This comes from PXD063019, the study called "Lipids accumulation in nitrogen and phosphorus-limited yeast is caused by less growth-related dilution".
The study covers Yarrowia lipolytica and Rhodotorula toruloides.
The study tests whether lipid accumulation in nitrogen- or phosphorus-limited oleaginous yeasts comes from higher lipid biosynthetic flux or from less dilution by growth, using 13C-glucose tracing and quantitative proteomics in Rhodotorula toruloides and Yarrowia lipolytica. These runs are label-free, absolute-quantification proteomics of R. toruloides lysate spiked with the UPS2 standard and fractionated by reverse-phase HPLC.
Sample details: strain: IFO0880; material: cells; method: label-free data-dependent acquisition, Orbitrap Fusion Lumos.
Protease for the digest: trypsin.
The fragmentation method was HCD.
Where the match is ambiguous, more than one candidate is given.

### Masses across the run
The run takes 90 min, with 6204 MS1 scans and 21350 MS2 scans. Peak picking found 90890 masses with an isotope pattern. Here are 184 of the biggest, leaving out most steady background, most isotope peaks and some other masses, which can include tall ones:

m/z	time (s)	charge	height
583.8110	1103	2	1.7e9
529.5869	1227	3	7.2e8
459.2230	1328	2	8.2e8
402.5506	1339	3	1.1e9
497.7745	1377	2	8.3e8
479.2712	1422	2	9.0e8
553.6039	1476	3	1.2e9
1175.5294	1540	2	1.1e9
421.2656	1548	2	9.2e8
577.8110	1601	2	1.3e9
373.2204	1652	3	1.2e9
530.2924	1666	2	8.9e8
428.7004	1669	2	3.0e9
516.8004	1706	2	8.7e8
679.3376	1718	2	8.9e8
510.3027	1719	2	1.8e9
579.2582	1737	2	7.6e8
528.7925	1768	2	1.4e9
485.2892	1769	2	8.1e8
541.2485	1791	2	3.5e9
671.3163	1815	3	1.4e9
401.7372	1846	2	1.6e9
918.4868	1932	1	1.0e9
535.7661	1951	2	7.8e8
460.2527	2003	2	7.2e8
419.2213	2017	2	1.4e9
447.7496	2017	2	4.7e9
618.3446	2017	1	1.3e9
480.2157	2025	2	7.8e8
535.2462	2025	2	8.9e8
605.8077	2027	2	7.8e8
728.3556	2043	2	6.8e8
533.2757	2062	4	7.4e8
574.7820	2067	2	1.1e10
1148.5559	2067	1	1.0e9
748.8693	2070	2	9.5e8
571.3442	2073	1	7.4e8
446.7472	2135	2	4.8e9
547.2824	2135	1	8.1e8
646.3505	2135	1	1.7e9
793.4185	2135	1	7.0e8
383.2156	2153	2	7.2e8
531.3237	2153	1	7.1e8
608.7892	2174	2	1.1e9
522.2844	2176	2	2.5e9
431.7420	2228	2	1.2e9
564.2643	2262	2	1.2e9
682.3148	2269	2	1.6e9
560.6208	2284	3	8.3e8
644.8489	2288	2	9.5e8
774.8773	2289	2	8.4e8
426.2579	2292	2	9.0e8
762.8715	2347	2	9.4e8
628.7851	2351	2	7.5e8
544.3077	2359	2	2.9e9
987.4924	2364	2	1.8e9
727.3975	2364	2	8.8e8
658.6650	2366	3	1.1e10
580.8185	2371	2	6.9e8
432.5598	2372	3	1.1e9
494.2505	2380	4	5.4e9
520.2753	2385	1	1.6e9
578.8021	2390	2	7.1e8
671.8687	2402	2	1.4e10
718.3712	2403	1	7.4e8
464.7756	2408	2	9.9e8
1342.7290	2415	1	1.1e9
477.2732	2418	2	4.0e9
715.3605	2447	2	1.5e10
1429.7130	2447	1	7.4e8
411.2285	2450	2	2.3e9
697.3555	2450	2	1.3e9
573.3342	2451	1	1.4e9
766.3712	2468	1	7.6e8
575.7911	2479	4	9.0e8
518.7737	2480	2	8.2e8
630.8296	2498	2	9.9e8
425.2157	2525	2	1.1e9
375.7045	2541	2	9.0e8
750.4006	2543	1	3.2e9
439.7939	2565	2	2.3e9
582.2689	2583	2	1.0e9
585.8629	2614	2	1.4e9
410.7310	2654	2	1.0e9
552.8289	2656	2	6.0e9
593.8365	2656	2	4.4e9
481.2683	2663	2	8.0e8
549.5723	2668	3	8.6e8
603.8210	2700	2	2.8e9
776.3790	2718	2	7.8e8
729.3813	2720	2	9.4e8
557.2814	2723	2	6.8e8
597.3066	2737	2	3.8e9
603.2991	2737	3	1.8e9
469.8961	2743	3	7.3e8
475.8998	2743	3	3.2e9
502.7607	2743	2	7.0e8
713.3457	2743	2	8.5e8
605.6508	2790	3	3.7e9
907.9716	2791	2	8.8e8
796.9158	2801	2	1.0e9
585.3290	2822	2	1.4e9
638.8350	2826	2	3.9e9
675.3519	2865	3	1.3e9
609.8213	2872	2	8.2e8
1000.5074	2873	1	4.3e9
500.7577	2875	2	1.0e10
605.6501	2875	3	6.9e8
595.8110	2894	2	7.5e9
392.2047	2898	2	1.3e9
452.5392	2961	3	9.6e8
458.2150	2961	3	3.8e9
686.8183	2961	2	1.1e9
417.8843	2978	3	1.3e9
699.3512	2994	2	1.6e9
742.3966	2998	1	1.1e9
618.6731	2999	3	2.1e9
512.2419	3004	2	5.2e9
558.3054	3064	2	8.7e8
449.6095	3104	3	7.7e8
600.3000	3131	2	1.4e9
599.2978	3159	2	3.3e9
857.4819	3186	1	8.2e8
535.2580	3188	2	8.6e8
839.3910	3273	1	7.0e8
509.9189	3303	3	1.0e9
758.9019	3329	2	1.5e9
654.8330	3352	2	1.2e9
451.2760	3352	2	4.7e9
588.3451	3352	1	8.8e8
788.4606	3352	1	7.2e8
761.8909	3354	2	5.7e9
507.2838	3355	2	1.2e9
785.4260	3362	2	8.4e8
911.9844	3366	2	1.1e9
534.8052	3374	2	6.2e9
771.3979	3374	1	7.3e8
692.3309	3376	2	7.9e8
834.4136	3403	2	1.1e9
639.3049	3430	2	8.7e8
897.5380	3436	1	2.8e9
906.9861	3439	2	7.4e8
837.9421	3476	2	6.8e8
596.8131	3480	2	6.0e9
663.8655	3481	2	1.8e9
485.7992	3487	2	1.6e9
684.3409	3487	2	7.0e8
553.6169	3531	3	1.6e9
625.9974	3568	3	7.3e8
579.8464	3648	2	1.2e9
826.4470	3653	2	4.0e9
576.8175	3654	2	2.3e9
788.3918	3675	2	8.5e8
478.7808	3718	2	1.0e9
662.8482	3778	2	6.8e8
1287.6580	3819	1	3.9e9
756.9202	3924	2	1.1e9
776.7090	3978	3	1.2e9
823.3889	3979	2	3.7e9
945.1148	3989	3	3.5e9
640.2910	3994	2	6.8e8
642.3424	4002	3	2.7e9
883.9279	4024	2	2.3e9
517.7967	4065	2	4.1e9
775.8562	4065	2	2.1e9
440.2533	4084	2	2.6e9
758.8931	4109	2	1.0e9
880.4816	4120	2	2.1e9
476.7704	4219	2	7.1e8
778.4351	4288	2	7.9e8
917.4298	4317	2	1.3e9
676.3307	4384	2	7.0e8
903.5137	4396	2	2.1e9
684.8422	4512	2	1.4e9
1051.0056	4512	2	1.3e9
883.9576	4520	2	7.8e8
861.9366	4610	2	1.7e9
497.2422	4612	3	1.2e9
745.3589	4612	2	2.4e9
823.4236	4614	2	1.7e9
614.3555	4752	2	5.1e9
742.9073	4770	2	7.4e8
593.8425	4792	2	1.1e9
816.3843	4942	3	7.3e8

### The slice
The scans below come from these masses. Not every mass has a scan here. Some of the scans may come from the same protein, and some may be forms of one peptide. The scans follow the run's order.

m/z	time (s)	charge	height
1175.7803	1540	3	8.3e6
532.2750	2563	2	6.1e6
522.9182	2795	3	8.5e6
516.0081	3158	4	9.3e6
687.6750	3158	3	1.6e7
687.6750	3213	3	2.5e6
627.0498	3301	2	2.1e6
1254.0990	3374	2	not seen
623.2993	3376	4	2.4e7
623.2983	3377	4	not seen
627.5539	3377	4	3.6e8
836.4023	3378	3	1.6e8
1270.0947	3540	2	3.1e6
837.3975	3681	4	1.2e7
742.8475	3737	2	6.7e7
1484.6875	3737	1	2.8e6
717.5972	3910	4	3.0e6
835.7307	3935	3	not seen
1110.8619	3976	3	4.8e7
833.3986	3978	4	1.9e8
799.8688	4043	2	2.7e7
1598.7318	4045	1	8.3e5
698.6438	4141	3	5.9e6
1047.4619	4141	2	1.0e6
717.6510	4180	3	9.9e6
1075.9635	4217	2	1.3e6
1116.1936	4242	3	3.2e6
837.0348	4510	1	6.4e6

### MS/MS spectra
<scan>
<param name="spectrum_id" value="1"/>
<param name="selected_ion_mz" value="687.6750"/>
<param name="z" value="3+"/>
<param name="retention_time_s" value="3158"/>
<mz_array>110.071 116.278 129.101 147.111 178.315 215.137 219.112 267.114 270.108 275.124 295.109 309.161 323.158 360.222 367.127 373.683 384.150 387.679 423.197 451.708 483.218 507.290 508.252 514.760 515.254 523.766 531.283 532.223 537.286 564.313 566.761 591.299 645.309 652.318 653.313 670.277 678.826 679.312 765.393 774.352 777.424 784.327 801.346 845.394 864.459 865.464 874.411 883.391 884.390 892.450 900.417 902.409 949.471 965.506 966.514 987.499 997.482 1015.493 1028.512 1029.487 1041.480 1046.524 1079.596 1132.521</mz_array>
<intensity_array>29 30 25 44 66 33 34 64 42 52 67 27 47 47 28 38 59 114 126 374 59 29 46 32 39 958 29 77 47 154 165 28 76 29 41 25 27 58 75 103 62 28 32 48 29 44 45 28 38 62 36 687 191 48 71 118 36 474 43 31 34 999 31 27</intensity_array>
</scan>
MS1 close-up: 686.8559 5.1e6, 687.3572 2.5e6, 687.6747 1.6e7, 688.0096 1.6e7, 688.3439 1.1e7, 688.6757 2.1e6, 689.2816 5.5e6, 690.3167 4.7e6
Candidates, best first: {"HHEQLEAGLPGDNVGFNVK": "99%"}
Source protein: Elongation factor 1-alpha (AAT19DRAFT_12693, A0A2T0AH02)
Interpreted peaks:
immonium H: 110.071
y1-H2O+: 129.101
y1+: 147.111
int. PGD: 270.108
b2+: 275.124
b5++: 323.158
y3+: 360.222
int. PGDN: 384.150
b6++: 387.679
b7++: 423.197
b8++: 451.708
int. PGDNV: 483.218
y4+: 507.290
b9++: 508.252
y10-H2O++: 514.760
y10-NH3++: 515.254
y10++: 523.766
b4+: 532.223
y5+: 564.313
b5+: 645.309
y15++: 765.393
b6+: 774.352
y7+: 777.424
b7+: 845.394
a8+: 874.411
y8+: 892.450
b8+: 902.409
y9+: 949.471
a9+: 987.499
b9-H2O+: 997.482
b9+: 1015.493
y10-H2O+: 1028.512
y10+: 1046.524

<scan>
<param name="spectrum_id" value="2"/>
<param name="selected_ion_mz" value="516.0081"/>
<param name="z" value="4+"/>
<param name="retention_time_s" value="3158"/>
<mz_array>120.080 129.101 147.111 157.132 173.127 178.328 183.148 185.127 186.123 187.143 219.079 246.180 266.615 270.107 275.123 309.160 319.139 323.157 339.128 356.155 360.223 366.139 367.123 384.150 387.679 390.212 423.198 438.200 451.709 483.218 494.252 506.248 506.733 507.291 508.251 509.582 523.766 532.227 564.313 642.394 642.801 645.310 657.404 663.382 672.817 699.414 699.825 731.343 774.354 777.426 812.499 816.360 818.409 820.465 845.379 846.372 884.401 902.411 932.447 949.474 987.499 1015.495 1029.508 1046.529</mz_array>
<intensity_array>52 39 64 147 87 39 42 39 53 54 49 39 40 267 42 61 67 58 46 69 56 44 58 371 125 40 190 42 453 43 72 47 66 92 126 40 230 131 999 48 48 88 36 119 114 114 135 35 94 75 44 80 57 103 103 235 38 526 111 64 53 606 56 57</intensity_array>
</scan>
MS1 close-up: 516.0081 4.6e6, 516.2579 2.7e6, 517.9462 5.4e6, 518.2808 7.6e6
Same neutral mass as scan 1, in a different charge state and at about the same time. The peaks in common include that scan's y1+, y3+, y4+, y5+, y7+, y9+, y10+ and y10++.
Candidates, best first: {"HHEQLEAGLPGDNVGFNVK": "99%"}
Source protein: Elongation factor 1-alpha (AAT19DRAFT_12693, A0A2T0AH02)
Interpreted peaks:
immonium F: 120.080
y1-H2O+: 129.101
y1+: 147.111
y2+: 246.180
b4++: 266.615
int. PGD: 270.107
b2+: 275.123
int. GFN: 319.139
b5++: 323.157
y3+: 360.223
int. PGDN: 384.150
b6++: 387.679
b7++: 423.198
b8++: 451.709
int. PGDNV: 483.218
y4+: 507.291
b9++: 508.251
y10++: 523.766
b4+: 532.227
y5+: 564.313
b12++: 642.801
b5+: 645.310
y6+: 663.382
b13++: 699.825
b6+: 774.354
y7+: 777.426
b7+: 845.379
b8-H2O+: 884.401
b8+: 902.411
y9-NH3+: 932.447
y9+: 949.474
a9+: 987.499
b9+: 1015.495
y10-NH3+: 1029.508
y10+: 1046.529

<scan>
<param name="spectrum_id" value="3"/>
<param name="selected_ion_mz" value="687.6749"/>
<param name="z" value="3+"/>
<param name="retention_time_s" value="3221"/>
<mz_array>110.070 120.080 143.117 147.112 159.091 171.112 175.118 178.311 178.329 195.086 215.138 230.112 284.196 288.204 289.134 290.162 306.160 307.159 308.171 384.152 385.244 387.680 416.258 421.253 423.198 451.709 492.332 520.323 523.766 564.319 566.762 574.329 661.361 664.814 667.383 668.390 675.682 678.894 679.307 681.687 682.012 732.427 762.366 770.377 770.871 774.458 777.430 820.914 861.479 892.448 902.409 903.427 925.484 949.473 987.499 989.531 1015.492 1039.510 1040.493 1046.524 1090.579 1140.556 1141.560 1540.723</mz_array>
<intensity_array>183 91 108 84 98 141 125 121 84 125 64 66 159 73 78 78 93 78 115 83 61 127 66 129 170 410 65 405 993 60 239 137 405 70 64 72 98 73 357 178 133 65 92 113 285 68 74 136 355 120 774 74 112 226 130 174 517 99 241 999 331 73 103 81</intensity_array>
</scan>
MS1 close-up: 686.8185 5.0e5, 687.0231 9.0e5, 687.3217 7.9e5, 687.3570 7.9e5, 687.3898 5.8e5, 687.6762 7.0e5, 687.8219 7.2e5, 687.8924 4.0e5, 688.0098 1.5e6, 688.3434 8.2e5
Same precursor as scan 1. Shared peaks include that scan's b9+, y1+, y5+, y7+, y8+, y9+, y10+ and y10++.
Candidates, best first: {"HHEQLEAGLPGDNVGFNVK": "99%"}
Source protein: Elongation factor 1-alpha (AAT19DRAFT_12693, A0A2T0AH02)
Interpreted peaks:
immonium H: 110.070
immonium F: 120.080
int. GL-CO: 143.117
y1+: 147.112
int. GL: 171.112
int. PGDN: 384.152
b6++: 387.680
b7++: 423.198
b8++: 451.709
y10++: 523.766
y5+: 564.319
y7+: 777.430
y16-NH3++: 820.914
y8+: 892.448
b8+: 902.409
y9+: 949.473
a9+: 987.499
b9+: 1015.492
y10+: 1046.524

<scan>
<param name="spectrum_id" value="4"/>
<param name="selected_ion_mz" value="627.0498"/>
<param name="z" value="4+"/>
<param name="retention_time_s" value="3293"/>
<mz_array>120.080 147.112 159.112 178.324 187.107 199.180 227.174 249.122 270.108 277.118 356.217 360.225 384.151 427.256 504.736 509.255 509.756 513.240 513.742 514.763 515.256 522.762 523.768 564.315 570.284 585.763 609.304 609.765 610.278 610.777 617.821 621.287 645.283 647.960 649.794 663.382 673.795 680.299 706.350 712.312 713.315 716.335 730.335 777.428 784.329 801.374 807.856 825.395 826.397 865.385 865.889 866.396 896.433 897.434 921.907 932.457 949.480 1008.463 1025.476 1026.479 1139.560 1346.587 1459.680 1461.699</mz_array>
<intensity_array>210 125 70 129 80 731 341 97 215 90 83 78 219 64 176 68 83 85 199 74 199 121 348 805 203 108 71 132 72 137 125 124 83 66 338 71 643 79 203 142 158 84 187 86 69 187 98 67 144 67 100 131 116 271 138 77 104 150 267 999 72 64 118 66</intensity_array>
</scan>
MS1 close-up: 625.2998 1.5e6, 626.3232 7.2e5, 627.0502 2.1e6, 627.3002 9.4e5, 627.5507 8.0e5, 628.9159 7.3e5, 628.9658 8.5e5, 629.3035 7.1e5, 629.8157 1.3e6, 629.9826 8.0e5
Candidates, best first: {"SVE(-18.01)M(+15.99)HHEQLEAGLPGDNVGFNVK": "25%", "SVEM(+15.99)HHE(-18.01)QLEAGLPGDNVGFNVK": "25%", "SVEM(+15.99)HHEQLE(-18.01)AGLPGDNVGFNVK": "25%", "SVE(-18.01)MHH(+15.99)EQLEAGLPGDNVGFNVK": "5%"}
Source protein: Elongation factor 1-alpha (AAT19DRAFT_12693, A0A2T0AH02), if the peptide is right
Interpreted peaks (first sequence):
immonium F: 120.080
y1+: 147.112
a2+: 159.112
b2+: 187.107
int. PGD: 270.108
y3+: 360.225
int. PGDN: 384.151
y10-H2O++: 514.763
y10-NH3++: 515.256
y10++: 523.768
y5+: 564.315
b10++: 609.765
b11++: 645.283
b18+++: 647.960
y6+: 663.382
b12++: 673.795
b13++: 730.335
y7+: 777.428
b17++: 921.907
y9-NH3+: 932.457
y9+: 949.480
b9-CH4SO+: 1025.476
b12+: 1346.587
b13+: 1459.680

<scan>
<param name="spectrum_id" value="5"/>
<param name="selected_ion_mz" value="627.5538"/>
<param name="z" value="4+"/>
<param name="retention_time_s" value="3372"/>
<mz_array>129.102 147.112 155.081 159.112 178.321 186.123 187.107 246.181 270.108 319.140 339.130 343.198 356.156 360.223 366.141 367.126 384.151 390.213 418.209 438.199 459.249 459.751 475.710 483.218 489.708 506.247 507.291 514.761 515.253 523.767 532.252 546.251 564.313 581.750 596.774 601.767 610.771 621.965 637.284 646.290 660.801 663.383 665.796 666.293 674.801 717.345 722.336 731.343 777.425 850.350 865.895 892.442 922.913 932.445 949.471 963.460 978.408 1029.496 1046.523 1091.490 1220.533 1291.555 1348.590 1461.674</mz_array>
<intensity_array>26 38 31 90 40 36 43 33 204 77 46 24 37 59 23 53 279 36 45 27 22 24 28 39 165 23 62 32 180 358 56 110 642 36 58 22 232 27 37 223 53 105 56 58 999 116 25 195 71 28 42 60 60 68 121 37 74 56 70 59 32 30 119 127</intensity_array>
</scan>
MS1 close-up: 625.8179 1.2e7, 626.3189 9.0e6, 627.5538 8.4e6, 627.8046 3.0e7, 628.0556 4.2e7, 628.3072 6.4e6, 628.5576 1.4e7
Relative to scan 2, the neutral mass is about 446.18 Da heavier. The peaks in common include scan 2's y3+, y4+, y5+, y6+, y7+, y9+, y10+ and y10++. Shifted by that mass, divided by the ion's charge: that scan's b4+ to 978.408 (b8+ here), b4++ to 489.708 (b8++ here), b5+ to 1091.490 (b9+ here), b5++ to 546.251 (b9++ here), b6+ to 1220.533 (b10+ here).
Candidates, best first: {"SVEMHHEQLEAGLPGDNVGFNVK": "99%"}
Source protein: Elongation factor 1-alpha (AAT19DRAFT_12693, A0A2T0AH02)
Interpreted peaks:
y1-H2O+: 129.102
y1+: 147.112
int. PG: 155.081
a2+: 159.112
b2+: 187.107
y2+: 246.181
int. PGD: 270.108
int. GFN: 319.140
y3-NH3+: 343.198
y3+: 360.223
int. PGDN: 384.151
int. NVGF: 418.209
int. PGDNV: 483.218
b8++: 489.708
y4+: 507.291
y10-H2O++: 514.761
y10-NH3++: 515.253
y10++: 523.767
b9++: 546.251
y5+: 564.313
b10-H2O++: 601.767
b10++: 610.771
b11-H2O++: 637.284
b11++: 646.290
y6+: 663.383
b12-H2O++: 665.796
b12-NH3++: 666.293
b12++: 674.801
b13-H2O++: 722.336
b13++: 731.343
y7+: 777.425
b7+: 850.350
b16++: 865.895
y8+: 892.442
b17++: 922.913
y9-NH3+: 932.445
y9+: 949.471
b8+: 978.408
y10-NH3+: 1029.496
y10+: 1046.523
b9+: 1091.490
b10+: 1220.533
b12+: 1348.590
b13+: 1461.674

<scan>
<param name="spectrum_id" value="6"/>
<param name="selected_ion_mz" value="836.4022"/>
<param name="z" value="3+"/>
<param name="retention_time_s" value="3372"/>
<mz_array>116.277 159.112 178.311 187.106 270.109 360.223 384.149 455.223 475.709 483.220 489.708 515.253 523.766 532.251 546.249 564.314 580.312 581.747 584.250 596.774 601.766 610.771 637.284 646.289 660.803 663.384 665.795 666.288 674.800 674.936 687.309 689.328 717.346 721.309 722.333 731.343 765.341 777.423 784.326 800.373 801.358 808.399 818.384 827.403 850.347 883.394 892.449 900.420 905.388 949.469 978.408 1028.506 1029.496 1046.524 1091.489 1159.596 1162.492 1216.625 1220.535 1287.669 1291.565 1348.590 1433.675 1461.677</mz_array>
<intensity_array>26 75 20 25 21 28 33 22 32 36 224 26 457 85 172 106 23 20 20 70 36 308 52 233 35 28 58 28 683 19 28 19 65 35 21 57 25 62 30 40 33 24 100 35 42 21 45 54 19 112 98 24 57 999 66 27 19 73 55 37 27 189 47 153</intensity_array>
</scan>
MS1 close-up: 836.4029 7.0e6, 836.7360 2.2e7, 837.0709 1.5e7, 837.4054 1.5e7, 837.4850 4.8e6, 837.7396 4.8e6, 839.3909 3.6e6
Same neutral mass as scan 5, at another charge and at about the same time. Recurring here: scan 5's y3+, y5+, y6+, y7+, y8+, y9+, y10+ and y10++.
Candidates, best first: {"SVEMHHEQLEAGLPGDNVGFNVK": "99%"}
Source protein: Elongation factor 1-alpha (AAT19DRAFT_12693, A0A2T0AH02)
Interpreted peaks:
a2+: 159.112
b2+: 187.106
int. PGD: 270.109
y3+: 360.223
int. PGDN: 384.149
int. PGDNV: 483.220
b8++: 489.708
y10-NH3++: 515.253
y10++: 523.766
b9++: 546.249
y5+: 564.314
y11++: 580.312
b5+: 584.250
b10-H2O++: 601.766
b10++: 610.771
b11-H2O++: 637.284
b11++: 646.289
y6+: 663.384
b12-H2O++: 665.795
b12-NH3++: 666.288
b12++: 674.800
b6+: 721.309
b13-H2O++: 722.333
b13++: 731.343
y7+: 777.423
b7+: 850.347
y8+: 892.449
y9+: 949.469
b8+: 978.408
y10-H2O+: 1028.506
y10-NH3+: 1029.496
y10+: 1046.524
b9+: 1091.489
y12+: 1216.625
b10+: 1220.535
y13+: 1287.669
b11+: 1291.565
b12+: 1348.590
a13+: 1433.675
b13+: 1461.677

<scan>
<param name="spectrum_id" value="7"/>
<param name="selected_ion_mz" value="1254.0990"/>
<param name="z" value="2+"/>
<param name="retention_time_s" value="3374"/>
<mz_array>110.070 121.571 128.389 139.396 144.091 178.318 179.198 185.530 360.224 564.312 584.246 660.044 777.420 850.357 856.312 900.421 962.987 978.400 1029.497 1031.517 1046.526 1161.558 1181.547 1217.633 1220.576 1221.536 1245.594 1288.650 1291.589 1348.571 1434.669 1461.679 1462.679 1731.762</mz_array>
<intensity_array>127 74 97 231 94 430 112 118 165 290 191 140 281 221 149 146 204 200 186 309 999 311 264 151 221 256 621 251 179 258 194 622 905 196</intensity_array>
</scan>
The same neutral mass as scan 6, at another charge and at about the same time. Recurring here: scan 6's b8+, b11+, b12+, b13+, y3+, y5+, y7+ and y10+.
Candidates, best first: {"SVEMHHEQLEAGLPGDNVGFNVK": "90%"}
Source protein: Elongation factor 1-alpha (AAT19DRAFT_12693, A0A2T0AH02)
Interpreted peaks:
immonium H: 110.070
y3+: 360.224
y5+: 564.312
b5+: 584.246
y7+: 777.420
b7+: 850.357
b8+: 978.400
y10-NH3+: 1029.497
y10+: 1046.526
p-NH3++: 1245.594
b11+: 1291.589
b12+: 1348.571
b13+: 1461.679
b13+ isotope: 1462.679

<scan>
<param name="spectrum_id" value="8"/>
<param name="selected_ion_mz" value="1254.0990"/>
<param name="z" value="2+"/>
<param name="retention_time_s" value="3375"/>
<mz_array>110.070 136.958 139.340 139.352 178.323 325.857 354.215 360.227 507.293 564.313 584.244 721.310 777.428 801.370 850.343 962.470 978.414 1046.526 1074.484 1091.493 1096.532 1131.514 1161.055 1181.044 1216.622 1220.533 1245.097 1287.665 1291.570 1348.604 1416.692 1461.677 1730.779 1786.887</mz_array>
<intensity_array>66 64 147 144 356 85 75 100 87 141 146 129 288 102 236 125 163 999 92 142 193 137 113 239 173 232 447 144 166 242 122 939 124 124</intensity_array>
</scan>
The same precursor as scan 7 and at about the same time. Recurring here: that scan's b7+, b8+, b11+, b13+, y3+, y5+, y7+ and y10+.
Candidates, best first: {"SVEMHHEQLEAGLPGDNVGFNVK": "99%"}
Source protein: Elongation factor 1-alpha (AAT19DRAFT_12693, A0A2T0AH02)
Interpreted peaks:
immonium H: 110.070
y3+: 360.227
y4+: 507.293
y5+: 564.313
b5+: 584.244
b6+: 721.310
y7+: 777.428
b7+: 850.343
y18++: 962.470
b8+: 978.414
y10+: 1046.526
b20++: 1074.484
b9+: 1091.493
y20++: 1096.532
b21++: 1131.514
y21++: 1161.055
b22++: 1181.044
y12+: 1216.622
b10+: 1220.533
p-H2O++: 1245.097
y13+: 1287.665
b11+: 1291.570
b12+: 1348.604
y14+: 1416.692
b13+: 1461.677
b16+: 1730.779
y17+: 1786.887

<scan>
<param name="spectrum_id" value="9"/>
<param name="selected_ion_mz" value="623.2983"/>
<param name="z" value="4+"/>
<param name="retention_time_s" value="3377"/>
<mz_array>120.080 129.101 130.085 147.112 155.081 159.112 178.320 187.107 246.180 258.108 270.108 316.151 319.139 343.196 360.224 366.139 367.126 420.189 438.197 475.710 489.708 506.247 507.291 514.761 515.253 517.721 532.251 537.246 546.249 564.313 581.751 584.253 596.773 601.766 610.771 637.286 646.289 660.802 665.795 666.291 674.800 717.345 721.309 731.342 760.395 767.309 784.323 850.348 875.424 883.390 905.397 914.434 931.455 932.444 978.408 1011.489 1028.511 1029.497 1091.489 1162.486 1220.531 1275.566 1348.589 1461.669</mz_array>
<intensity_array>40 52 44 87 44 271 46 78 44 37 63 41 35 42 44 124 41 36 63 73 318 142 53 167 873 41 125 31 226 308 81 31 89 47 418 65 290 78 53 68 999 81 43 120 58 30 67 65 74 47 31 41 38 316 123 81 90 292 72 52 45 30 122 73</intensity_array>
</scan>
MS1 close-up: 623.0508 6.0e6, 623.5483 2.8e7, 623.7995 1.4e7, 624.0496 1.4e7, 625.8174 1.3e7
Relative to scan 7, the neutral mass is about 17.02 Da lighter. The peaks in common include that scan's b5+, b7+, b8+, b12+, b13+, y3+ and y5+. Shifted by that mass: that scan's y7+ to 760.395, y10+ to 1029.497.
Candidates, best first: {"SVEMHHEQLEAGLPGDN(-17.03)VGFNVK": "75%"}
Source protein: Elongation factor 1-alpha (AAT19DRAFT_12693, A0A2T0AH02), if the peptide is right
Interpreted peaks:
immonium F: 120.080
y1-H2O+: 129.101
y1-NH3+: 130.085
y1+: 147.112
int. PG: 155.081
a2+: 159.112
b2+: 187.107
y2+: 246.180
int. EQ: 258.108
int. PGD: 270.108
b3+: 316.151
int. GFN: 319.139
y3-NH3+: 343.196
y3+: 360.224
int. PGDN(-17.03): 367.126
b8++: 489.708
y10-H2O++: 506.247
y4+: 507.291
y10++: 515.253
b9-H2O++: 537.246
b9++: 546.249
y5+: 564.313
b5+: 584.253
b10-H2O++: 601.766
b10++: 610.771
b11-H2O++: 637.286
b11++: 646.289
b12-H2O++: 665.795
b12-NH3++: 666.291
b12++: 674.800
b6+: 721.309
b13++: 731.342
y7+: 760.395
b7+: 850.348
y8+: 875.424
b17-H2O++: 905.397
y9-H2O+: 914.434
y9+: 932.444
b8+: 978.408
y10-H2O+: 1011.489
y10+: 1029.497
b9+: 1091.489
b10+: 1220.531
b12+: 1348.589
b13+: 1461.669

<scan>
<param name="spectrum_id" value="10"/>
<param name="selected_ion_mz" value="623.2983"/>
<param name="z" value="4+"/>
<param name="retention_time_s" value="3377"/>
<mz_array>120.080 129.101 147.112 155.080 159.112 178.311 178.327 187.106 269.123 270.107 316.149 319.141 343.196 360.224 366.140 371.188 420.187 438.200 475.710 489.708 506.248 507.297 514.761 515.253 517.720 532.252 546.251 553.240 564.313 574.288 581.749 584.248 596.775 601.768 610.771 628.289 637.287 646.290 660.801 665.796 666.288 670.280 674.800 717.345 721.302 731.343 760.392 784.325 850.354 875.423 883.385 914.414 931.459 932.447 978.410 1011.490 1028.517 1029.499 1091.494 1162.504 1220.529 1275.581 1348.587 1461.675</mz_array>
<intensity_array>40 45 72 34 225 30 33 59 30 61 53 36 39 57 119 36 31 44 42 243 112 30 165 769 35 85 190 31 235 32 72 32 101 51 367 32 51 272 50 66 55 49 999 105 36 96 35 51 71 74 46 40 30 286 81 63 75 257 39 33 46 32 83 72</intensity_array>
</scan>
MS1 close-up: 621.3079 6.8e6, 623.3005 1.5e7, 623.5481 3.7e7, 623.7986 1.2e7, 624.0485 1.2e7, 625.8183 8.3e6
Relative to scan 7, the neutral mass is about 17.02 Da lighter. The peaks in common include that scan's b5+, b7+, b8+, b12+, b13+, y3+ and y5+. Moved by the same mass: scan 7's y7+ to 760.392, y10+ to 1029.499.
Candidates, best first: {"SVEMHHEQLEAGLPGDN(-17.03)VGFNVK": "75%"}
Source protein: Elongation factor 1-alpha (AAT19DRAFT_12693, A0A2T0AH02), if the peptide is right
Interpreted peaks:
immonium F: 120.080
y1-H2O+: 129.101
y1+: 147.112
int. PG: 155.080
a2+: 159.112
b2+: 187.106
int. PGD: 270.107
b3+: 316.149
int. GFN: 319.141
y3-NH3+: 343.196
y3+: 360.224
b8++: 489.708
y10-H2O++: 506.248
y4+: 507.297
y10++: 515.253
b9++: 546.251
y5+: 564.313
b5+: 584.248
b10-H2O++: 601.768
b10++: 610.771
b11-H2O++: 637.287
b11++: 646.290
b12-H2O++: 665.796
b12-NH3++: 666.288
b12++: 674.800
b6+: 721.302
b13++: 731.343
y7+: 760.392
b7+: 850.354
y8+: 875.423
y9+: 932.447
b8+: 978.410
y10-H2O+: 1011.490
y10+: 1029.499
b9+: 1091.494
b10+: 1220.529
b12+: 1348.587
b13+: 1461.675

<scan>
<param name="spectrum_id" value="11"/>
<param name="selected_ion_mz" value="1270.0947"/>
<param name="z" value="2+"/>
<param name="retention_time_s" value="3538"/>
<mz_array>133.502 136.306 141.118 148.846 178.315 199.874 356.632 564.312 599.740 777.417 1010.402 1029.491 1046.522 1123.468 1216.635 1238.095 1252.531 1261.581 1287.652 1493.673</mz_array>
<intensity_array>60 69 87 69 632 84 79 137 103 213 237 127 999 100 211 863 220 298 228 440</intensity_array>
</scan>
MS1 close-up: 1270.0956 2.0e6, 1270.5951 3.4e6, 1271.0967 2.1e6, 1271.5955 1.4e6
Candidates, best first: {"SVEM(+31.99)HHEQLEAGLPGDNVGFNVK": "35%"}
Source protein: Elongation factor 1-alpha (AAT19DRAFT_12693, A0A2T0AH02), if the peptide is right
Interpreted peaks:
y5+: 564.312
y7+: 777.417
b8+: 1010.402
y10-NH3+: 1029.491
y10+: 1046.522
b9+: 1123.468
y12+: 1216.635
b10+: 1252.531
p-NH3++: 1261.581
y13+: 1287.652
b13+: 1493.673

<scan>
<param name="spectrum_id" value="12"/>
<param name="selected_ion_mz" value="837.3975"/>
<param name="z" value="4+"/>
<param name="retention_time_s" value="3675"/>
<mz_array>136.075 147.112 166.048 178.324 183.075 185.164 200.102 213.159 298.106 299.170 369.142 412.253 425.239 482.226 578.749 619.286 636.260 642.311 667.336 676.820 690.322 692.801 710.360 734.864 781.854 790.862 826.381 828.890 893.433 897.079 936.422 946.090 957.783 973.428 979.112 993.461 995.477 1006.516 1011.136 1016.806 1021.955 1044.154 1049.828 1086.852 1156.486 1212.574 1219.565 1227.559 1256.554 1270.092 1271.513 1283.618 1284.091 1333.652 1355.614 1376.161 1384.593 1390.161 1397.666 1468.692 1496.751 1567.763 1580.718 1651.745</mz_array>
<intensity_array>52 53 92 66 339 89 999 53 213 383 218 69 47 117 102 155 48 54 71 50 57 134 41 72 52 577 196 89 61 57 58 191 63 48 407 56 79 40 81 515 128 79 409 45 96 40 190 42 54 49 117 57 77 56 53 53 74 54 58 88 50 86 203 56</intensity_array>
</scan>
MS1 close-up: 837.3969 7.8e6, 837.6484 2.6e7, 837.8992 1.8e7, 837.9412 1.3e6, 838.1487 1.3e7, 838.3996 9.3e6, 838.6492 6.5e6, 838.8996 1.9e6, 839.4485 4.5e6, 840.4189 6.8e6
Candidates, best first: {"AQVIVM(+15.99)NHPGQIGNGYAPVLDC(+125.05)HTAHIAC(+47.98)K": "70%", "AQVIVMNH(+15.99)PGQIGNGYAPVLDC(+125.05)HTAHIAC(+47.98)K": "10%", "AQVIVMNHP(+15.99)GQIGNGYAPVLDC(+125.05)HTAHIAC(+47.98)K": "10%"}
Source protein: Elongation factor 1-alpha (AAT19DRAFT_12693, A0A2T0AH02)
Interpreted peaks (first sequence):
immonium Y: 136.075
y1+: 147.112
b2-NH3+: 183.075
int. VI-CO: 185.164
b2+: 200.102
int. VI: 213.159
y2+: 298.106
b3+: 299.170
y3+: 369.142
b4+: 412.253
int. PVLD: 425.239
y4+: 482.226
y9++: 578.749
y5+: 619.286
y10++: 636.260
y6+: 690.322
y11++: 692.801
y13-H2O++: 781.854
y13++: 790.862
y14++: 826.381
y24+++: 897.079
y16++: 936.422
y25+++: 946.090
y26+++: 979.112
b9+: 1006.516
y27+++: 1016.806
y18++: 1021.955
y28+++: 1049.828
y9+: 1156.486
y22++: 1219.565
b23-NH3++: 1270.092
y10+: 1271.513
y11+: 1384.593
y13+: 1580.718
y14+: 1651.745

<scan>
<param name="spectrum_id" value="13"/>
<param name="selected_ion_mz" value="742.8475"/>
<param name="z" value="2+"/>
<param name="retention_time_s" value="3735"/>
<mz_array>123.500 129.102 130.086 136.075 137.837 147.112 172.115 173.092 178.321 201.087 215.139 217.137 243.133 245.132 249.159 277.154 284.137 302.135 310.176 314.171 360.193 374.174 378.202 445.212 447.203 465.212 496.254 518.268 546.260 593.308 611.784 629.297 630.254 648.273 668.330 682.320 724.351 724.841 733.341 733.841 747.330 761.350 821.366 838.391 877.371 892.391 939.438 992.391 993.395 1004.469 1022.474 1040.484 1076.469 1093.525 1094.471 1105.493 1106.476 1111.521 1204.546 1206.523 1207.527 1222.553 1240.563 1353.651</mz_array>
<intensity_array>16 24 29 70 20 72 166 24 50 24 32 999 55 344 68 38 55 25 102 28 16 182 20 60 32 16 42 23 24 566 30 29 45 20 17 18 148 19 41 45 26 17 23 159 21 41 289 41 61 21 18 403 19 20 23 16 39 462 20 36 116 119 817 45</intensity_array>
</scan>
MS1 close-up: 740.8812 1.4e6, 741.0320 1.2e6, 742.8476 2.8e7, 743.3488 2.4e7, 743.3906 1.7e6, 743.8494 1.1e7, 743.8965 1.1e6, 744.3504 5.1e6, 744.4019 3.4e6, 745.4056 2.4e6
Candidates, best first: {"MIEATTNMPWYK": "99%"}
Source protein: Elongation factor 1-alpha (AAT19DRAFT_12693, A0A2T0AH02)
Interpreted peaks:
y1-H2O+: 129.102
y1-NH3+: 130.086
immonium Y: 136.075
y1+: 147.112
int. AT: 173.092
int. EA: 201.087
int. IE-CO: 215.139
a2+: 217.137
int. IE: 243.133
b2+: 245.132
int. PW: 284.137
int. EAT: 302.135
y2+: 310.176
int. IEA: 314.171
b3+: 374.174
b4+: 445.212
int. PWY: 447.203
y3+: 496.254
a5+: 518.268
b5+: 546.260
y4+: 593.308
y10-H2O++: 611.784
b6-H2O+: 629.297
y11-H2O++: 668.330
y5+: 724.351
p-H2O++: 733.841
b7+: 761.350
y6-NH3+: 821.366
y6+: 838.391
b8+: 892.391
y7+: 939.438
y8-H2O+: 1022.474
y8+: 1040.484
y9+: 1111.521
y10-H2O+: 1222.553
y10+: 1240.563
y11+: 1353.651

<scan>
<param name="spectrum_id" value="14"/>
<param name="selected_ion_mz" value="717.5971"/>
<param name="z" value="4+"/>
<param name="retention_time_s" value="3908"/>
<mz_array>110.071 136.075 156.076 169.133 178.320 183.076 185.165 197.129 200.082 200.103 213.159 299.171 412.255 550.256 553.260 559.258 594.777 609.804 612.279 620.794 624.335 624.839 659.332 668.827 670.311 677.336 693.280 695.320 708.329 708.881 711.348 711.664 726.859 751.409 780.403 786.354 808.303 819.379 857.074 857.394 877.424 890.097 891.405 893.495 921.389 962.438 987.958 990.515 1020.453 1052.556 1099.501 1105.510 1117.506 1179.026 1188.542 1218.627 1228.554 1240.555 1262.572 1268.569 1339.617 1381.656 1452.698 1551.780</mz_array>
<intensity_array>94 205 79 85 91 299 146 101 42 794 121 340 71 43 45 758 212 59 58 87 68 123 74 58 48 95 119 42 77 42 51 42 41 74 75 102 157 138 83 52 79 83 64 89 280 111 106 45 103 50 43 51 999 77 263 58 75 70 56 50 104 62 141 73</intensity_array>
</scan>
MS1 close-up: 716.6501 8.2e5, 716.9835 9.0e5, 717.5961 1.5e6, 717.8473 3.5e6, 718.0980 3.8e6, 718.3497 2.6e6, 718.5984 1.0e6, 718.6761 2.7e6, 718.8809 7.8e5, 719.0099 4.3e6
Candidates, best first: {"AQVIVMNHPGQIGNGYAPVLDC(+125.05)HTAH": "99%"}
Source protein: Elongation factor 1-alpha (AAT19DRAFT_12693, A0A2T0AH02)
Interpreted peaks:
immonium H: 110.071
immonium Y: 136.075
y1+: 156.076
int. PV-CO: 169.133
b2-NH3+: 183.076
int. VI-CO: 185.165
int. PV: 197.129
b2+: 200.103
int. VI: 213.159
b3+: 299.171
b4+: 412.255
y9-H2O++: 550.256
y9++: 559.258
y10++: 594.777
y5+: 693.280
y21+++: 786.354
y6+: 808.303
y22+++: 819.379
y23+++: 857.074
y24+++: 890.097
y7+: 921.389
y18++: 987.958
b9+: 990.515
y8+: 1020.453
y9-H2O+: 1099.501
y9+: 1117.506
y21++: 1179.026
y10+: 1188.542
y22++: 1228.554

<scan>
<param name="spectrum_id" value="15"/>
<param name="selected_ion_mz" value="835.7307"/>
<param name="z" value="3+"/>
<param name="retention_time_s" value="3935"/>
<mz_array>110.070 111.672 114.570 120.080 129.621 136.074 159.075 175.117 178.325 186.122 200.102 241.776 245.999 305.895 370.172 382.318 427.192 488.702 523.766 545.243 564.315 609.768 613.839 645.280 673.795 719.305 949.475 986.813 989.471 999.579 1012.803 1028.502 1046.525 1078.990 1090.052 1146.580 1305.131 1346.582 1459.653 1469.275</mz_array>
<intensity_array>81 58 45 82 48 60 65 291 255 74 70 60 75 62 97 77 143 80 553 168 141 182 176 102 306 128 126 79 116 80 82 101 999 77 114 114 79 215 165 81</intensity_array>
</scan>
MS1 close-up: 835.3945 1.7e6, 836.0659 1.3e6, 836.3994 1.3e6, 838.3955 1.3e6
Candidates, best first: {"S(-18.01)VEM(+15.99)HHEQLEAGLPGDNVGFNVK": "15%", "SVE(-18.01)M(+15.99)HHEQLEAGLPGDNVGFNVK": "15%"}
Source protein: Elongation factor 1-alpha (AAT19DRAFT_12693, A0A2T0AH02), if the peptide is right
Interpreted peaks (first sequence):
immonium H: 110.070
immonium F: 120.080
b8++: 488.702
y10++: 523.766
b9++: 545.243
y5+: 564.315
b10++: 609.768
b11++: 645.280
b12++: 673.795
b6+: 719.305
y9+: 949.475
y10-H2O+: 1028.502
y10+: 1046.525
b12+: 1346.582
b13+: 1459.653

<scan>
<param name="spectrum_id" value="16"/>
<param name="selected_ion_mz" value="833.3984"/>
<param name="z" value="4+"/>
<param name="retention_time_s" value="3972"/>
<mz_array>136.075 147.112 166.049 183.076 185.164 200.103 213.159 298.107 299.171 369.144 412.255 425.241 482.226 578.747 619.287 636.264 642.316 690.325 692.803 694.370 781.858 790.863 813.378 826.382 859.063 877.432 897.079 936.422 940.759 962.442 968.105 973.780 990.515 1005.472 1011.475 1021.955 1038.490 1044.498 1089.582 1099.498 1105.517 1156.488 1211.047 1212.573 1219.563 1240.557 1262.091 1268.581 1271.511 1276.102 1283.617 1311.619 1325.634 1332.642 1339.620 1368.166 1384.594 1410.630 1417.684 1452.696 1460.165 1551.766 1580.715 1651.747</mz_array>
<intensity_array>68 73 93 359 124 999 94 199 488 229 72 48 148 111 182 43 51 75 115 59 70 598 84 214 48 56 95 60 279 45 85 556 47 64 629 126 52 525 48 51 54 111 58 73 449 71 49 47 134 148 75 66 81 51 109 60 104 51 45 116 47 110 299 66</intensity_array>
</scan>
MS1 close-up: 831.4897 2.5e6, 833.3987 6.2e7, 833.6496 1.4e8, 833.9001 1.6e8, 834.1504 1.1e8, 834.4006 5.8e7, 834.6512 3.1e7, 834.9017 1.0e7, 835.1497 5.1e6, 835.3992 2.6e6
Relative to scan 14, the neutral mass is about 463.21 Da heavier. Shared peaks include that scan's b2+, b3+, b4+ and b9+. Shifted by that mass: scan 14's y1+ to 619.287 (y5+ here), y5+ to 1156.488 (y9+ here), y6+ to 1271.511 (y10+ here), y7+ to 1384.594 (y11+ here), y9+ to 1580.715 (y13+ here).
Candidates, best first: {"AQVIVMNHPGQIGNGYAPVLDC(+125.05)HTAHIAC(+47.98)K": "90%"}
Source protein: Elongation factor 1-alpha (AAT19DRAFT_12693, A0A2T0AH02)
Interpreted peaks:
immonium Y: 136.075
y1+: 147.112
b2-NH3+: 183.076
int. VI-CO: 185.164
b2+: 200.103
int. VI: 213.159
y2+: 298.107
b3+: 299.171
y3+: 369.144
b4+: 412.255
int. PVLD: 425.241
y4+: 482.226
y9++: 578.747
y5+: 619.287
y10++: 636.264
y6+: 690.325
y11++: 692.803
y13-H2O++: 781.858
y13++: 790.863
y22+++: 813.378
y14++: 826.382
y23+++: 859.063
y24+++: 897.079
y16++: 936.422
y25+++: 940.759
y26+++: 973.780
b9+: 990.515
y27+++: 1011.475
y18++: 1021.955
y28+++: 1044.498
y9+: 1156.488
y22-NH3++: 1211.047
y22++: 1219.563
b23-NH3++: 1262.091
y10+: 1271.511
y11+: 1384.594
y25++: 1410.630
y26++: 1460.165
y13+: 1580.715
y14+: 1651.747

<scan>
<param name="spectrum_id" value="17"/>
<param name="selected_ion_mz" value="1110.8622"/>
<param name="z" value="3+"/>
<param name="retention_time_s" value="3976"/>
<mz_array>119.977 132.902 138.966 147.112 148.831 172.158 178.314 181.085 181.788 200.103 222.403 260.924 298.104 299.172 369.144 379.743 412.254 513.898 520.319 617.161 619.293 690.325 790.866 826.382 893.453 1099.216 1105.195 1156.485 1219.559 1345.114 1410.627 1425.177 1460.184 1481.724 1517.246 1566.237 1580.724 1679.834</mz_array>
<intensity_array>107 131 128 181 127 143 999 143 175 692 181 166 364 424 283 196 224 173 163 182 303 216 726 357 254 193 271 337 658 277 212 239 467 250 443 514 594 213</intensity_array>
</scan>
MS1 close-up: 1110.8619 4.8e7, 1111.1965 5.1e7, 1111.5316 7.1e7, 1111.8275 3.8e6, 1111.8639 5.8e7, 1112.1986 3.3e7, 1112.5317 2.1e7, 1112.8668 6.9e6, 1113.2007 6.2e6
The same neutral mass as scan 16, at another charge and at about the same time. Shared peaks include scan 16's y6+, y9+, y13+, y13++, y14++, y22++, y25++ and y26++.
Candidates, best first: {"AQVIVMNHPGQIGNGYAPVLDC(+125.05)HTAHIAC(+47.98)K": "75%"}
Source protein: Elongation factor 1-alpha (AAT19DRAFT_12693, A0A2T0AH02), if the peptide is right
Interpreted peaks:
y1+: 147.112
b2+: 200.103
y2+: 298.104
b3+: 299.172
y3+: 369.144
b4+: 412.254
y5+: 619.293
y6+: 690.325
y13++: 790.866
y14++: 826.382
b8+: 893.453
p-NH3+++: 1105.195
y9+: 1156.485
y22++: 1219.559
y24++: 1345.114
y25++: 1410.627
b26++: 1425.177
y26++: 1460.184
b27++: 1481.724
b28++: 1517.246
y28++: 1566.237
y13+: 1580.724
b16+: 1679.834

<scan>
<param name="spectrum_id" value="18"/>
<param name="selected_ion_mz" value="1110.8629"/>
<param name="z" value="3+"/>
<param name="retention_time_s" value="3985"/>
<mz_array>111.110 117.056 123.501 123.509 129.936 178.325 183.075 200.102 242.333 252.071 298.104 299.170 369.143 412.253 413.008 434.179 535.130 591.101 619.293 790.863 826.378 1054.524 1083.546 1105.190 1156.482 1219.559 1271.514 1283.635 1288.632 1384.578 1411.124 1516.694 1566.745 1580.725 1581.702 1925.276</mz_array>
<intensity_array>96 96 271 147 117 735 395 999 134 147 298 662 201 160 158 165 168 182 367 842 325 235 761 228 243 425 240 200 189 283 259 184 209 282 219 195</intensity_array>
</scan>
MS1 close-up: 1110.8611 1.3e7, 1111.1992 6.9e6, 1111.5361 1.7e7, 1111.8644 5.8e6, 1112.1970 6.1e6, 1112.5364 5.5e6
Candidates, best first: {"AQVIVMNHPGQIGNGYAPVLDC(+125.05)HTAHIAC(+47.98)K": "40%"}
Source protein: Elongation factor 1-alpha (AAT19DRAFT_12693, A0A2T0AH02), if the peptide is right
Interpreted peaks:
b2-NH3+: 183.075
b2+: 200.102
y2+: 298.104
b3+: 299.170
y3+: 369.143
b4+: 412.253
y5+: 619.293
y13++: 790.863
y14++: 826.378
p-NH3+++: 1105.190
y9+: 1156.482
y22++: 1219.559
y10+: 1271.514
y11+: 1384.578
y27++: 1516.694
y13+: 1580.725

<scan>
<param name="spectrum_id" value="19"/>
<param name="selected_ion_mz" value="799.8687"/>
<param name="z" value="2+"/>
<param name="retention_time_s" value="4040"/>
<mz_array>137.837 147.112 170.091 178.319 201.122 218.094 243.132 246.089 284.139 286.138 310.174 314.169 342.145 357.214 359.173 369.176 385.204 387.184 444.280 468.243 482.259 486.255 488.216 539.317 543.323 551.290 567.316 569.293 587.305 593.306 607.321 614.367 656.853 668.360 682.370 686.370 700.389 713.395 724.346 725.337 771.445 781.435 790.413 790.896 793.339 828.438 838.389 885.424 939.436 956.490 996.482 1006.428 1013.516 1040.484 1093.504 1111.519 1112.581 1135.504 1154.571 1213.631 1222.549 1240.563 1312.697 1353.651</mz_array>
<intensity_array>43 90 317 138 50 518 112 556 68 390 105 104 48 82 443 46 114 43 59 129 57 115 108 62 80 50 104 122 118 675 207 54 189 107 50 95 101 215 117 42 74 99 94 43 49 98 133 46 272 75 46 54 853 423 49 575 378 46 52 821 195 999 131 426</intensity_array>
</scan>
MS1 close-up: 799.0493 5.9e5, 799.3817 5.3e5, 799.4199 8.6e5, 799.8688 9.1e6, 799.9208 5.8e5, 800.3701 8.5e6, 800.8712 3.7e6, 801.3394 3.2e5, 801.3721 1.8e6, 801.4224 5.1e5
Relative to scan 13, this peptide measures about 114.04 Da heavier. The peaks in common include scan 13's y4+, y5+, y6+, y7+, y8+, y9+, y10+ and y11+. Moved by the same mass: scan 13's b2+ to 359.173 (b3+ here), b3+ to 488.216 (b4+ here), b8+ to 1006.428 (b9+ here).
Candidates, best first: {"NMIEATTNMPWYK": "99%"}
Source protein: Elongation factor 1-alpha (AAT19DRAFT_12693, A0A2T0AH02)
Interpreted peaks:
y1+: 147.112
a2+: 218.094
int. IE: 243.132
b2+: 246.089
int. PW: 284.139
y2+: 310.174
int. IEA: 314.169
b3-NH3+: 342.145
b3+: 359.173
b4+: 488.216
y4+: 593.306
y5+: 724.346
y6+: 838.389
y7+: 939.436
b9+: 1006.428
y8+: 1040.484
y9-H2O+: 1093.504
y9+: 1111.519
y10-H2O+: 1222.549
y10+: 1240.563
y11+: 1353.651

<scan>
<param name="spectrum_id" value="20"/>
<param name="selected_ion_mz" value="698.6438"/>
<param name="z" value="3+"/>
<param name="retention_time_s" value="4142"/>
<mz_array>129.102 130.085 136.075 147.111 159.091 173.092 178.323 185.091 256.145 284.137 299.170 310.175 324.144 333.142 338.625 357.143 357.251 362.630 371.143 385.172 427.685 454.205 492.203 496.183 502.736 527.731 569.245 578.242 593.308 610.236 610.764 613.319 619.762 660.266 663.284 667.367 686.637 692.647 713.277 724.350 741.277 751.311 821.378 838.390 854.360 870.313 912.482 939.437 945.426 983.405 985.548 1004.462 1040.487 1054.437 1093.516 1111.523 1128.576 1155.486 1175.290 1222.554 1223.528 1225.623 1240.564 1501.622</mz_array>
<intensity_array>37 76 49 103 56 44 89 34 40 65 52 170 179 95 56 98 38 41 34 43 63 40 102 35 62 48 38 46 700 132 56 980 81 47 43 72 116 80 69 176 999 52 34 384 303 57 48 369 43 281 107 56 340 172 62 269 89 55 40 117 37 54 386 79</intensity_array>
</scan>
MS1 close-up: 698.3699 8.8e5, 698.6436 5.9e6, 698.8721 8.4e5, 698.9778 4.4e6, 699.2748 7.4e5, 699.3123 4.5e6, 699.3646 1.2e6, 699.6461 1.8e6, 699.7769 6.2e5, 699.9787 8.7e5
Relative to scan 19, this peptide measures about 495.19 Da heavier. Recurring here: scan 19's y2+, y4+, y5+, y6+, y7+, y8+, y9+ and y10+. Moved by the same mass: that scan's b2+ to 741.277 (b6+ here), b3+ to 854.360 (b7+ here), b4+ to 983.405 (b8+ here), b9+ to 1501.622 (b13+ here).
Candidates, best first: {"WHGDNMIEATTNMPWYK": "98%"}
Source protein: Elongation factor 1-alpha (AAT19DRAFT_12693, A0A2T0AH02)
Interpreted peaks:
y1-H2O+: 129.102
y1-NH3+: 130.085
immonium Y: 136.075
y1+: 147.111
immonium W: 159.091
int. AT: 173.092
int. PW-CO: 256.145
int. PW: 284.137
y2+: 310.175
b2+: 324.144
b6-NH3++: 362.630
b6++: 371.143
b7++: 427.685
b8++: 492.203
b10-H2O++: 569.245
b10++: 578.242
y4+: 593.308
b5+: 610.236
b11-H2O++: 619.762
p-H2O+++: 692.647
a6+: 713.277
y5+: 724.350
b6+: 741.277
b13++: 751.311
y6+: 838.390
b7+: 854.360
y7+: 939.437
y16-H2O++: 945.426
b8+: 983.405
y8+: 1040.487
b9+: 1054.437
y9-H2O+: 1093.516
y9+: 1111.523
b10+: 1155.486
y10-H2O+: 1222.554
y10-NH3+: 1223.528
y10+: 1240.564
b13+: 1501.622

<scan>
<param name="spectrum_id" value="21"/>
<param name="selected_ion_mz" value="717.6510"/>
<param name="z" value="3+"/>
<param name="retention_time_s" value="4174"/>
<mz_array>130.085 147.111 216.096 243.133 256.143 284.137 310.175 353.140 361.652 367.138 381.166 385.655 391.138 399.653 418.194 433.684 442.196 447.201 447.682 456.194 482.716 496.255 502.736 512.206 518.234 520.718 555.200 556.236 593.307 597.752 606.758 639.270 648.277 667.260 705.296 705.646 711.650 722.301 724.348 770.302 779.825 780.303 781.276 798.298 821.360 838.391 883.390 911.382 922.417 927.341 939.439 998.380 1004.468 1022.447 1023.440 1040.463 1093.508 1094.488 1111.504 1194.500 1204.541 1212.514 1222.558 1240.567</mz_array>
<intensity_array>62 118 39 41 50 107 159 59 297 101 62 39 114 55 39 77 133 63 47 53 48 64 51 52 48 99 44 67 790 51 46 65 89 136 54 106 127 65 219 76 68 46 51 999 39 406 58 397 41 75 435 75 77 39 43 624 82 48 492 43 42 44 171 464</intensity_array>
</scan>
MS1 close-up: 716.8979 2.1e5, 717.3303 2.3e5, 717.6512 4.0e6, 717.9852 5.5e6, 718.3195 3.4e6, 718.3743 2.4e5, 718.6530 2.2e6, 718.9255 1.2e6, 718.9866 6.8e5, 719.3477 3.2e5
Against scan 20, the neutral mass is about 57.02 Da heavier. Shared peaks include scan 20's y1+, y2+, y4+, y5+, y6+, y7+ and y10+. Shifted by that mass, divided by the ion's charge: that scan's b2+ to 381.166 (b3+ here), b5+ to 667.260 (b6+ here), b6+ to 798.298 (b7+ here), b6++ to 399.653 (b7++ here), b7+ to 911.382 (b8+ here).
Candidates, best first: {"GWHGDNMIEATTNMPWYK": "99%"}
Source protein: Elongation factor 1-alpha (AAT19DRAFT_12693, A0A2T0AH02)
Interpreted peaks:
y1-NH3+: 130.085
y1+: 147.111
int. TN: 216.096
int. IE: 243.133
int. PW-CO: 256.143
int. PW: 284.137
y2+: 310.175
b3+: 381.166
b7-NH3++: 391.138
b7++: 399.653
int. PWY: 447.201
b8-NH3++: 447.682
b8++: 456.194
y3+: 496.255
b9-NH3++: 512.206
b9++: 520.718
b10++: 556.236
y4+: 593.307
b11-H2O++: 597.752
b11++: 606.758
b12-H2O++: 648.277
b6+: 667.260
b13-H2O++: 705.296
p-H2O+++: 711.650
y5+: 724.348
a7+: 770.302
b14++: 779.825
b7-NH3+: 781.276
b7+: 798.298
y6-NH3+: 821.360
y6+: 838.391
a8+: 883.390
b8+: 911.382
y7-NH3+: 922.417
y7+: 939.439
y9-H2O+: 1093.508
y9-NH3+: 1094.488
b11-H2O+: 1194.500
b11+: 1212.514
y10-H2O+: 1222.558
y10+: 1240.567

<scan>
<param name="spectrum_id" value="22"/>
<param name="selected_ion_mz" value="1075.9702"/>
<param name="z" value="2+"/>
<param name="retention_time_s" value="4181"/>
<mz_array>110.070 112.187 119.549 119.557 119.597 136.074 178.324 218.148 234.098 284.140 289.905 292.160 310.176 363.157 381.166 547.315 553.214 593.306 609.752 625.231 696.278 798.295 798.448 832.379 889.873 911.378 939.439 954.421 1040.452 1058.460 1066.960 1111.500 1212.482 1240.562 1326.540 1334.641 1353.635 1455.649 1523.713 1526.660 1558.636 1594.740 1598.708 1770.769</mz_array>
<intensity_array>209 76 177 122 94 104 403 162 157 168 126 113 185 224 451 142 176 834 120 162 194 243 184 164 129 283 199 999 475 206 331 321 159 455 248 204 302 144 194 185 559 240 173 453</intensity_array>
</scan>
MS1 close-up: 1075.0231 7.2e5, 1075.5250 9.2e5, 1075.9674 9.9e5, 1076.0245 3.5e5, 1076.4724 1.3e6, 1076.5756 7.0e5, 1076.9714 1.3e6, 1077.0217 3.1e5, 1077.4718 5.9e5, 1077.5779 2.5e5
Same neutral mass as scan 21, at another charge and at about the same time. The peaks in common include that scan's b3+, b7+, b8+, y2+, y4+, y7+ and y10+.
Candidates, best first: {"GWHGDNMIEATTNMPWYK": "90%"}
Source protein: Elongation factor 1-alpha (AAT19DRAFT_12693, A0A2T0AH02)
Interpreted peaks:
immonium H: 110.070
immonium Y: 136.074
int. PW: 284.140
y2+: 310.176
b3-H2O+: 363.157
b3+: 381.166
b5+: 553.214
y4+: 593.306
b7+: 798.295
b8+: 911.378
y7+: 939.439
y16++: 954.421
p-H2O++: 1066.960
y10+: 1240.562
y11+: 1353.635
b14+: 1558.636
y15+: 1770.769

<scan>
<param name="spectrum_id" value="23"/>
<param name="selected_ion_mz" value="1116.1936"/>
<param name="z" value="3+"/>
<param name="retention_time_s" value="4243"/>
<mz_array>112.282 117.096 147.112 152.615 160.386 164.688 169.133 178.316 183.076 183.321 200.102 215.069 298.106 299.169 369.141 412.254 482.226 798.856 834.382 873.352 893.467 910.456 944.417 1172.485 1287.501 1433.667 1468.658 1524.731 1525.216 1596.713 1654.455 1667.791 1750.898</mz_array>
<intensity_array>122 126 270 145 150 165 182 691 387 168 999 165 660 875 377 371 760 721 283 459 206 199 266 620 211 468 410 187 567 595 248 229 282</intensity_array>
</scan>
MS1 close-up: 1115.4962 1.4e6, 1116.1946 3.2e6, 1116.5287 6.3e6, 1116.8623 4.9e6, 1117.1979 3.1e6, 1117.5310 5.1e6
Candidates, best first: {"AQVIVMNHPGQIGNGYAPVLDC(+125.05)H(+15.99)TAHIAC(+47.98)K": "20%", "AQVIVMNHPGQIGNGYAPVLDC(+125.05)HTAH(+15.99)IAC(+47.98)K": "20%"}
Source protein: Elongation factor 1-alpha (AAT19DRAFT_12693, A0A2T0AH02), if the peptide is right
Interpreted peaks (first sequence):
y1+: 147.112
b2-NH3+: 183.076
b2+: 200.102
y2+: 298.106
b3+: 299.169
y3+: 369.141
b4+: 412.254
y4+: 482.226
y13++: 798.856
y14++: 834.382
b8+: 893.467
y8+: 944.417
y9+: 1172.485
y10+: 1287.501
y27++: 1524.731
b28++: 1525.216
y13+: 1596.713
b17+: 1750.898

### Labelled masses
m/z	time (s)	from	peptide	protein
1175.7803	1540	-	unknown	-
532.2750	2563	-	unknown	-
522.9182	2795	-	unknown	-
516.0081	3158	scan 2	HHEQLEAGLPGDNVGFNVK	Elongation factor 1-alpha (A0A2T0AH02)
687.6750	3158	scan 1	HHEQLEAGLPGDNVGFNVK	Elongation factor 1-alpha (A0A2T0AH02)
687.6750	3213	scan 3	HHEQLEAGLPGDNVGFNVK	Elongation factor 1-alpha (A0A2T0AH02)
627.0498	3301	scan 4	SVE(-18.01)M(+15.99)HHEQLEAGLPGDNVGFNVK (only a guess)	Elongation factor 1-alpha (A0A2T0AH02), if the peptide is right
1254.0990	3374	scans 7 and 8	SVEMHHEQLEAGLPGDNVGFNVK	Elongation factor 1-alpha (A0A2T0AH02)
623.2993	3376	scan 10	SVEMHHEQLEAGLPGDN(-17.03)VGFNVK (uncertain)	Elongation factor 1-alpha (A0A2T0AH02), if the peptide is right
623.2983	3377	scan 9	SVEMHHEQLEAGLPGDN(-17.03)VGFNVK (uncertain)	Elongation factor 1-alpha (A0A2T0AH02), if the peptide is right
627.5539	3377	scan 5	SVEMHHEQLEAGLPGDNVGFNVK	Elongation factor 1-alpha (A0A2T0AH02)
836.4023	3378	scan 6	SVEMHHEQLEAGLPGDNVGFNVK	Elongation factor 1-alpha (A0A2T0AH02)
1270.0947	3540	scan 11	SVEM(+31.99)HHEQLEAGLPGDNVGFNVK (only a guess)	Elongation factor 1-alpha (A0A2T0AH02), if the peptide is right
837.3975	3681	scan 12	AQVIVM(+15.99)NHPGQIGNGYAPVLDC(+125.05)HTAHIAC(+47.98)K (site uncertain)	Elongation factor 1-alpha (A0A2T0AH02)
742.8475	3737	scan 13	MIEATTNMPWYK	Elongation factor 1-alpha (A0A2T0AH02)
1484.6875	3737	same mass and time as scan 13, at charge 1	MIEATTNMPWYK	Elongation factor 1-alpha (A0A2T0AH02)
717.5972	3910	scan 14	AQVIVMNHPGQIGNGYAPVLDC(+125.05)HTAH	Elongation factor 1-alpha (A0A2T0AH02)
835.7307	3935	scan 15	S(-18.01)VEM(+15.99)HHEQLEAGLPGDNVGFNVK (only a guess)	Elongation factor 1-alpha (A0A2T0AH02), if the peptide is right
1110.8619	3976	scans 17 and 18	AQVIVMNHPGQIGNGYAPVLDC(+125.05)HTAHIAC(+47.98)K (uncertain)	Elongation factor 1-alpha (A0A2T0AH02), if the peptide is right
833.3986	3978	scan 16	AQVIVMNHPGQIGNGYAPVLDC(+125.05)HTAHIAC(+47.98)K	Elongation factor 1-alpha (A0A2T0AH02)
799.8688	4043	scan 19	NMIEATTNMPWYK	Elongation factor 1-alpha (A0A2T0AH02)
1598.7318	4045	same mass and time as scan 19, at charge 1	NMIEATTNMPWYK	Elongation factor 1-alpha (A0A2T0AH02)
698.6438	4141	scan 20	WHGDNMIEATTNMPWYK	Elongation factor 1-alpha (A0A2T0AH02)
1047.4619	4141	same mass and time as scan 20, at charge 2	WHGDNMIEATTNMPWYK	Elongation factor 1-alpha (A0A2T0AH02)
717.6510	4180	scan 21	GWHGDNMIEATTNMPWYK	Elongation factor 1-alpha (A0A2T0AH02)
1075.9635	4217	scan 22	GWHGDNMIEATTNMPWYK	Elongation factor 1-alpha (A0A2T0AH02)
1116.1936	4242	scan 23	AQVIVMNHPGQIGNGYAPVLDC(+125.05)H(+15.99)TAHIAC(+47.98)K (only a guess)	Elongation factor 1-alpha (A0A2T0AH02), if the peptide is right
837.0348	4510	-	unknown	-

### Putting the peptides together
- Scans 1, 2, 3, 5, 6, 7, 8, 12, 13, 14, 16, 19, 20, 21 and 22: 8 peptides of Elongation factor 1-alpha (AAT19DRAFT_12693, A0A2T0AH02). These scans cover residues 193-210, 289-311 and 340-369 of its 461 residues. Scans 4, 9, 10, 11, 15, 17, 18 and 23 may belong here too.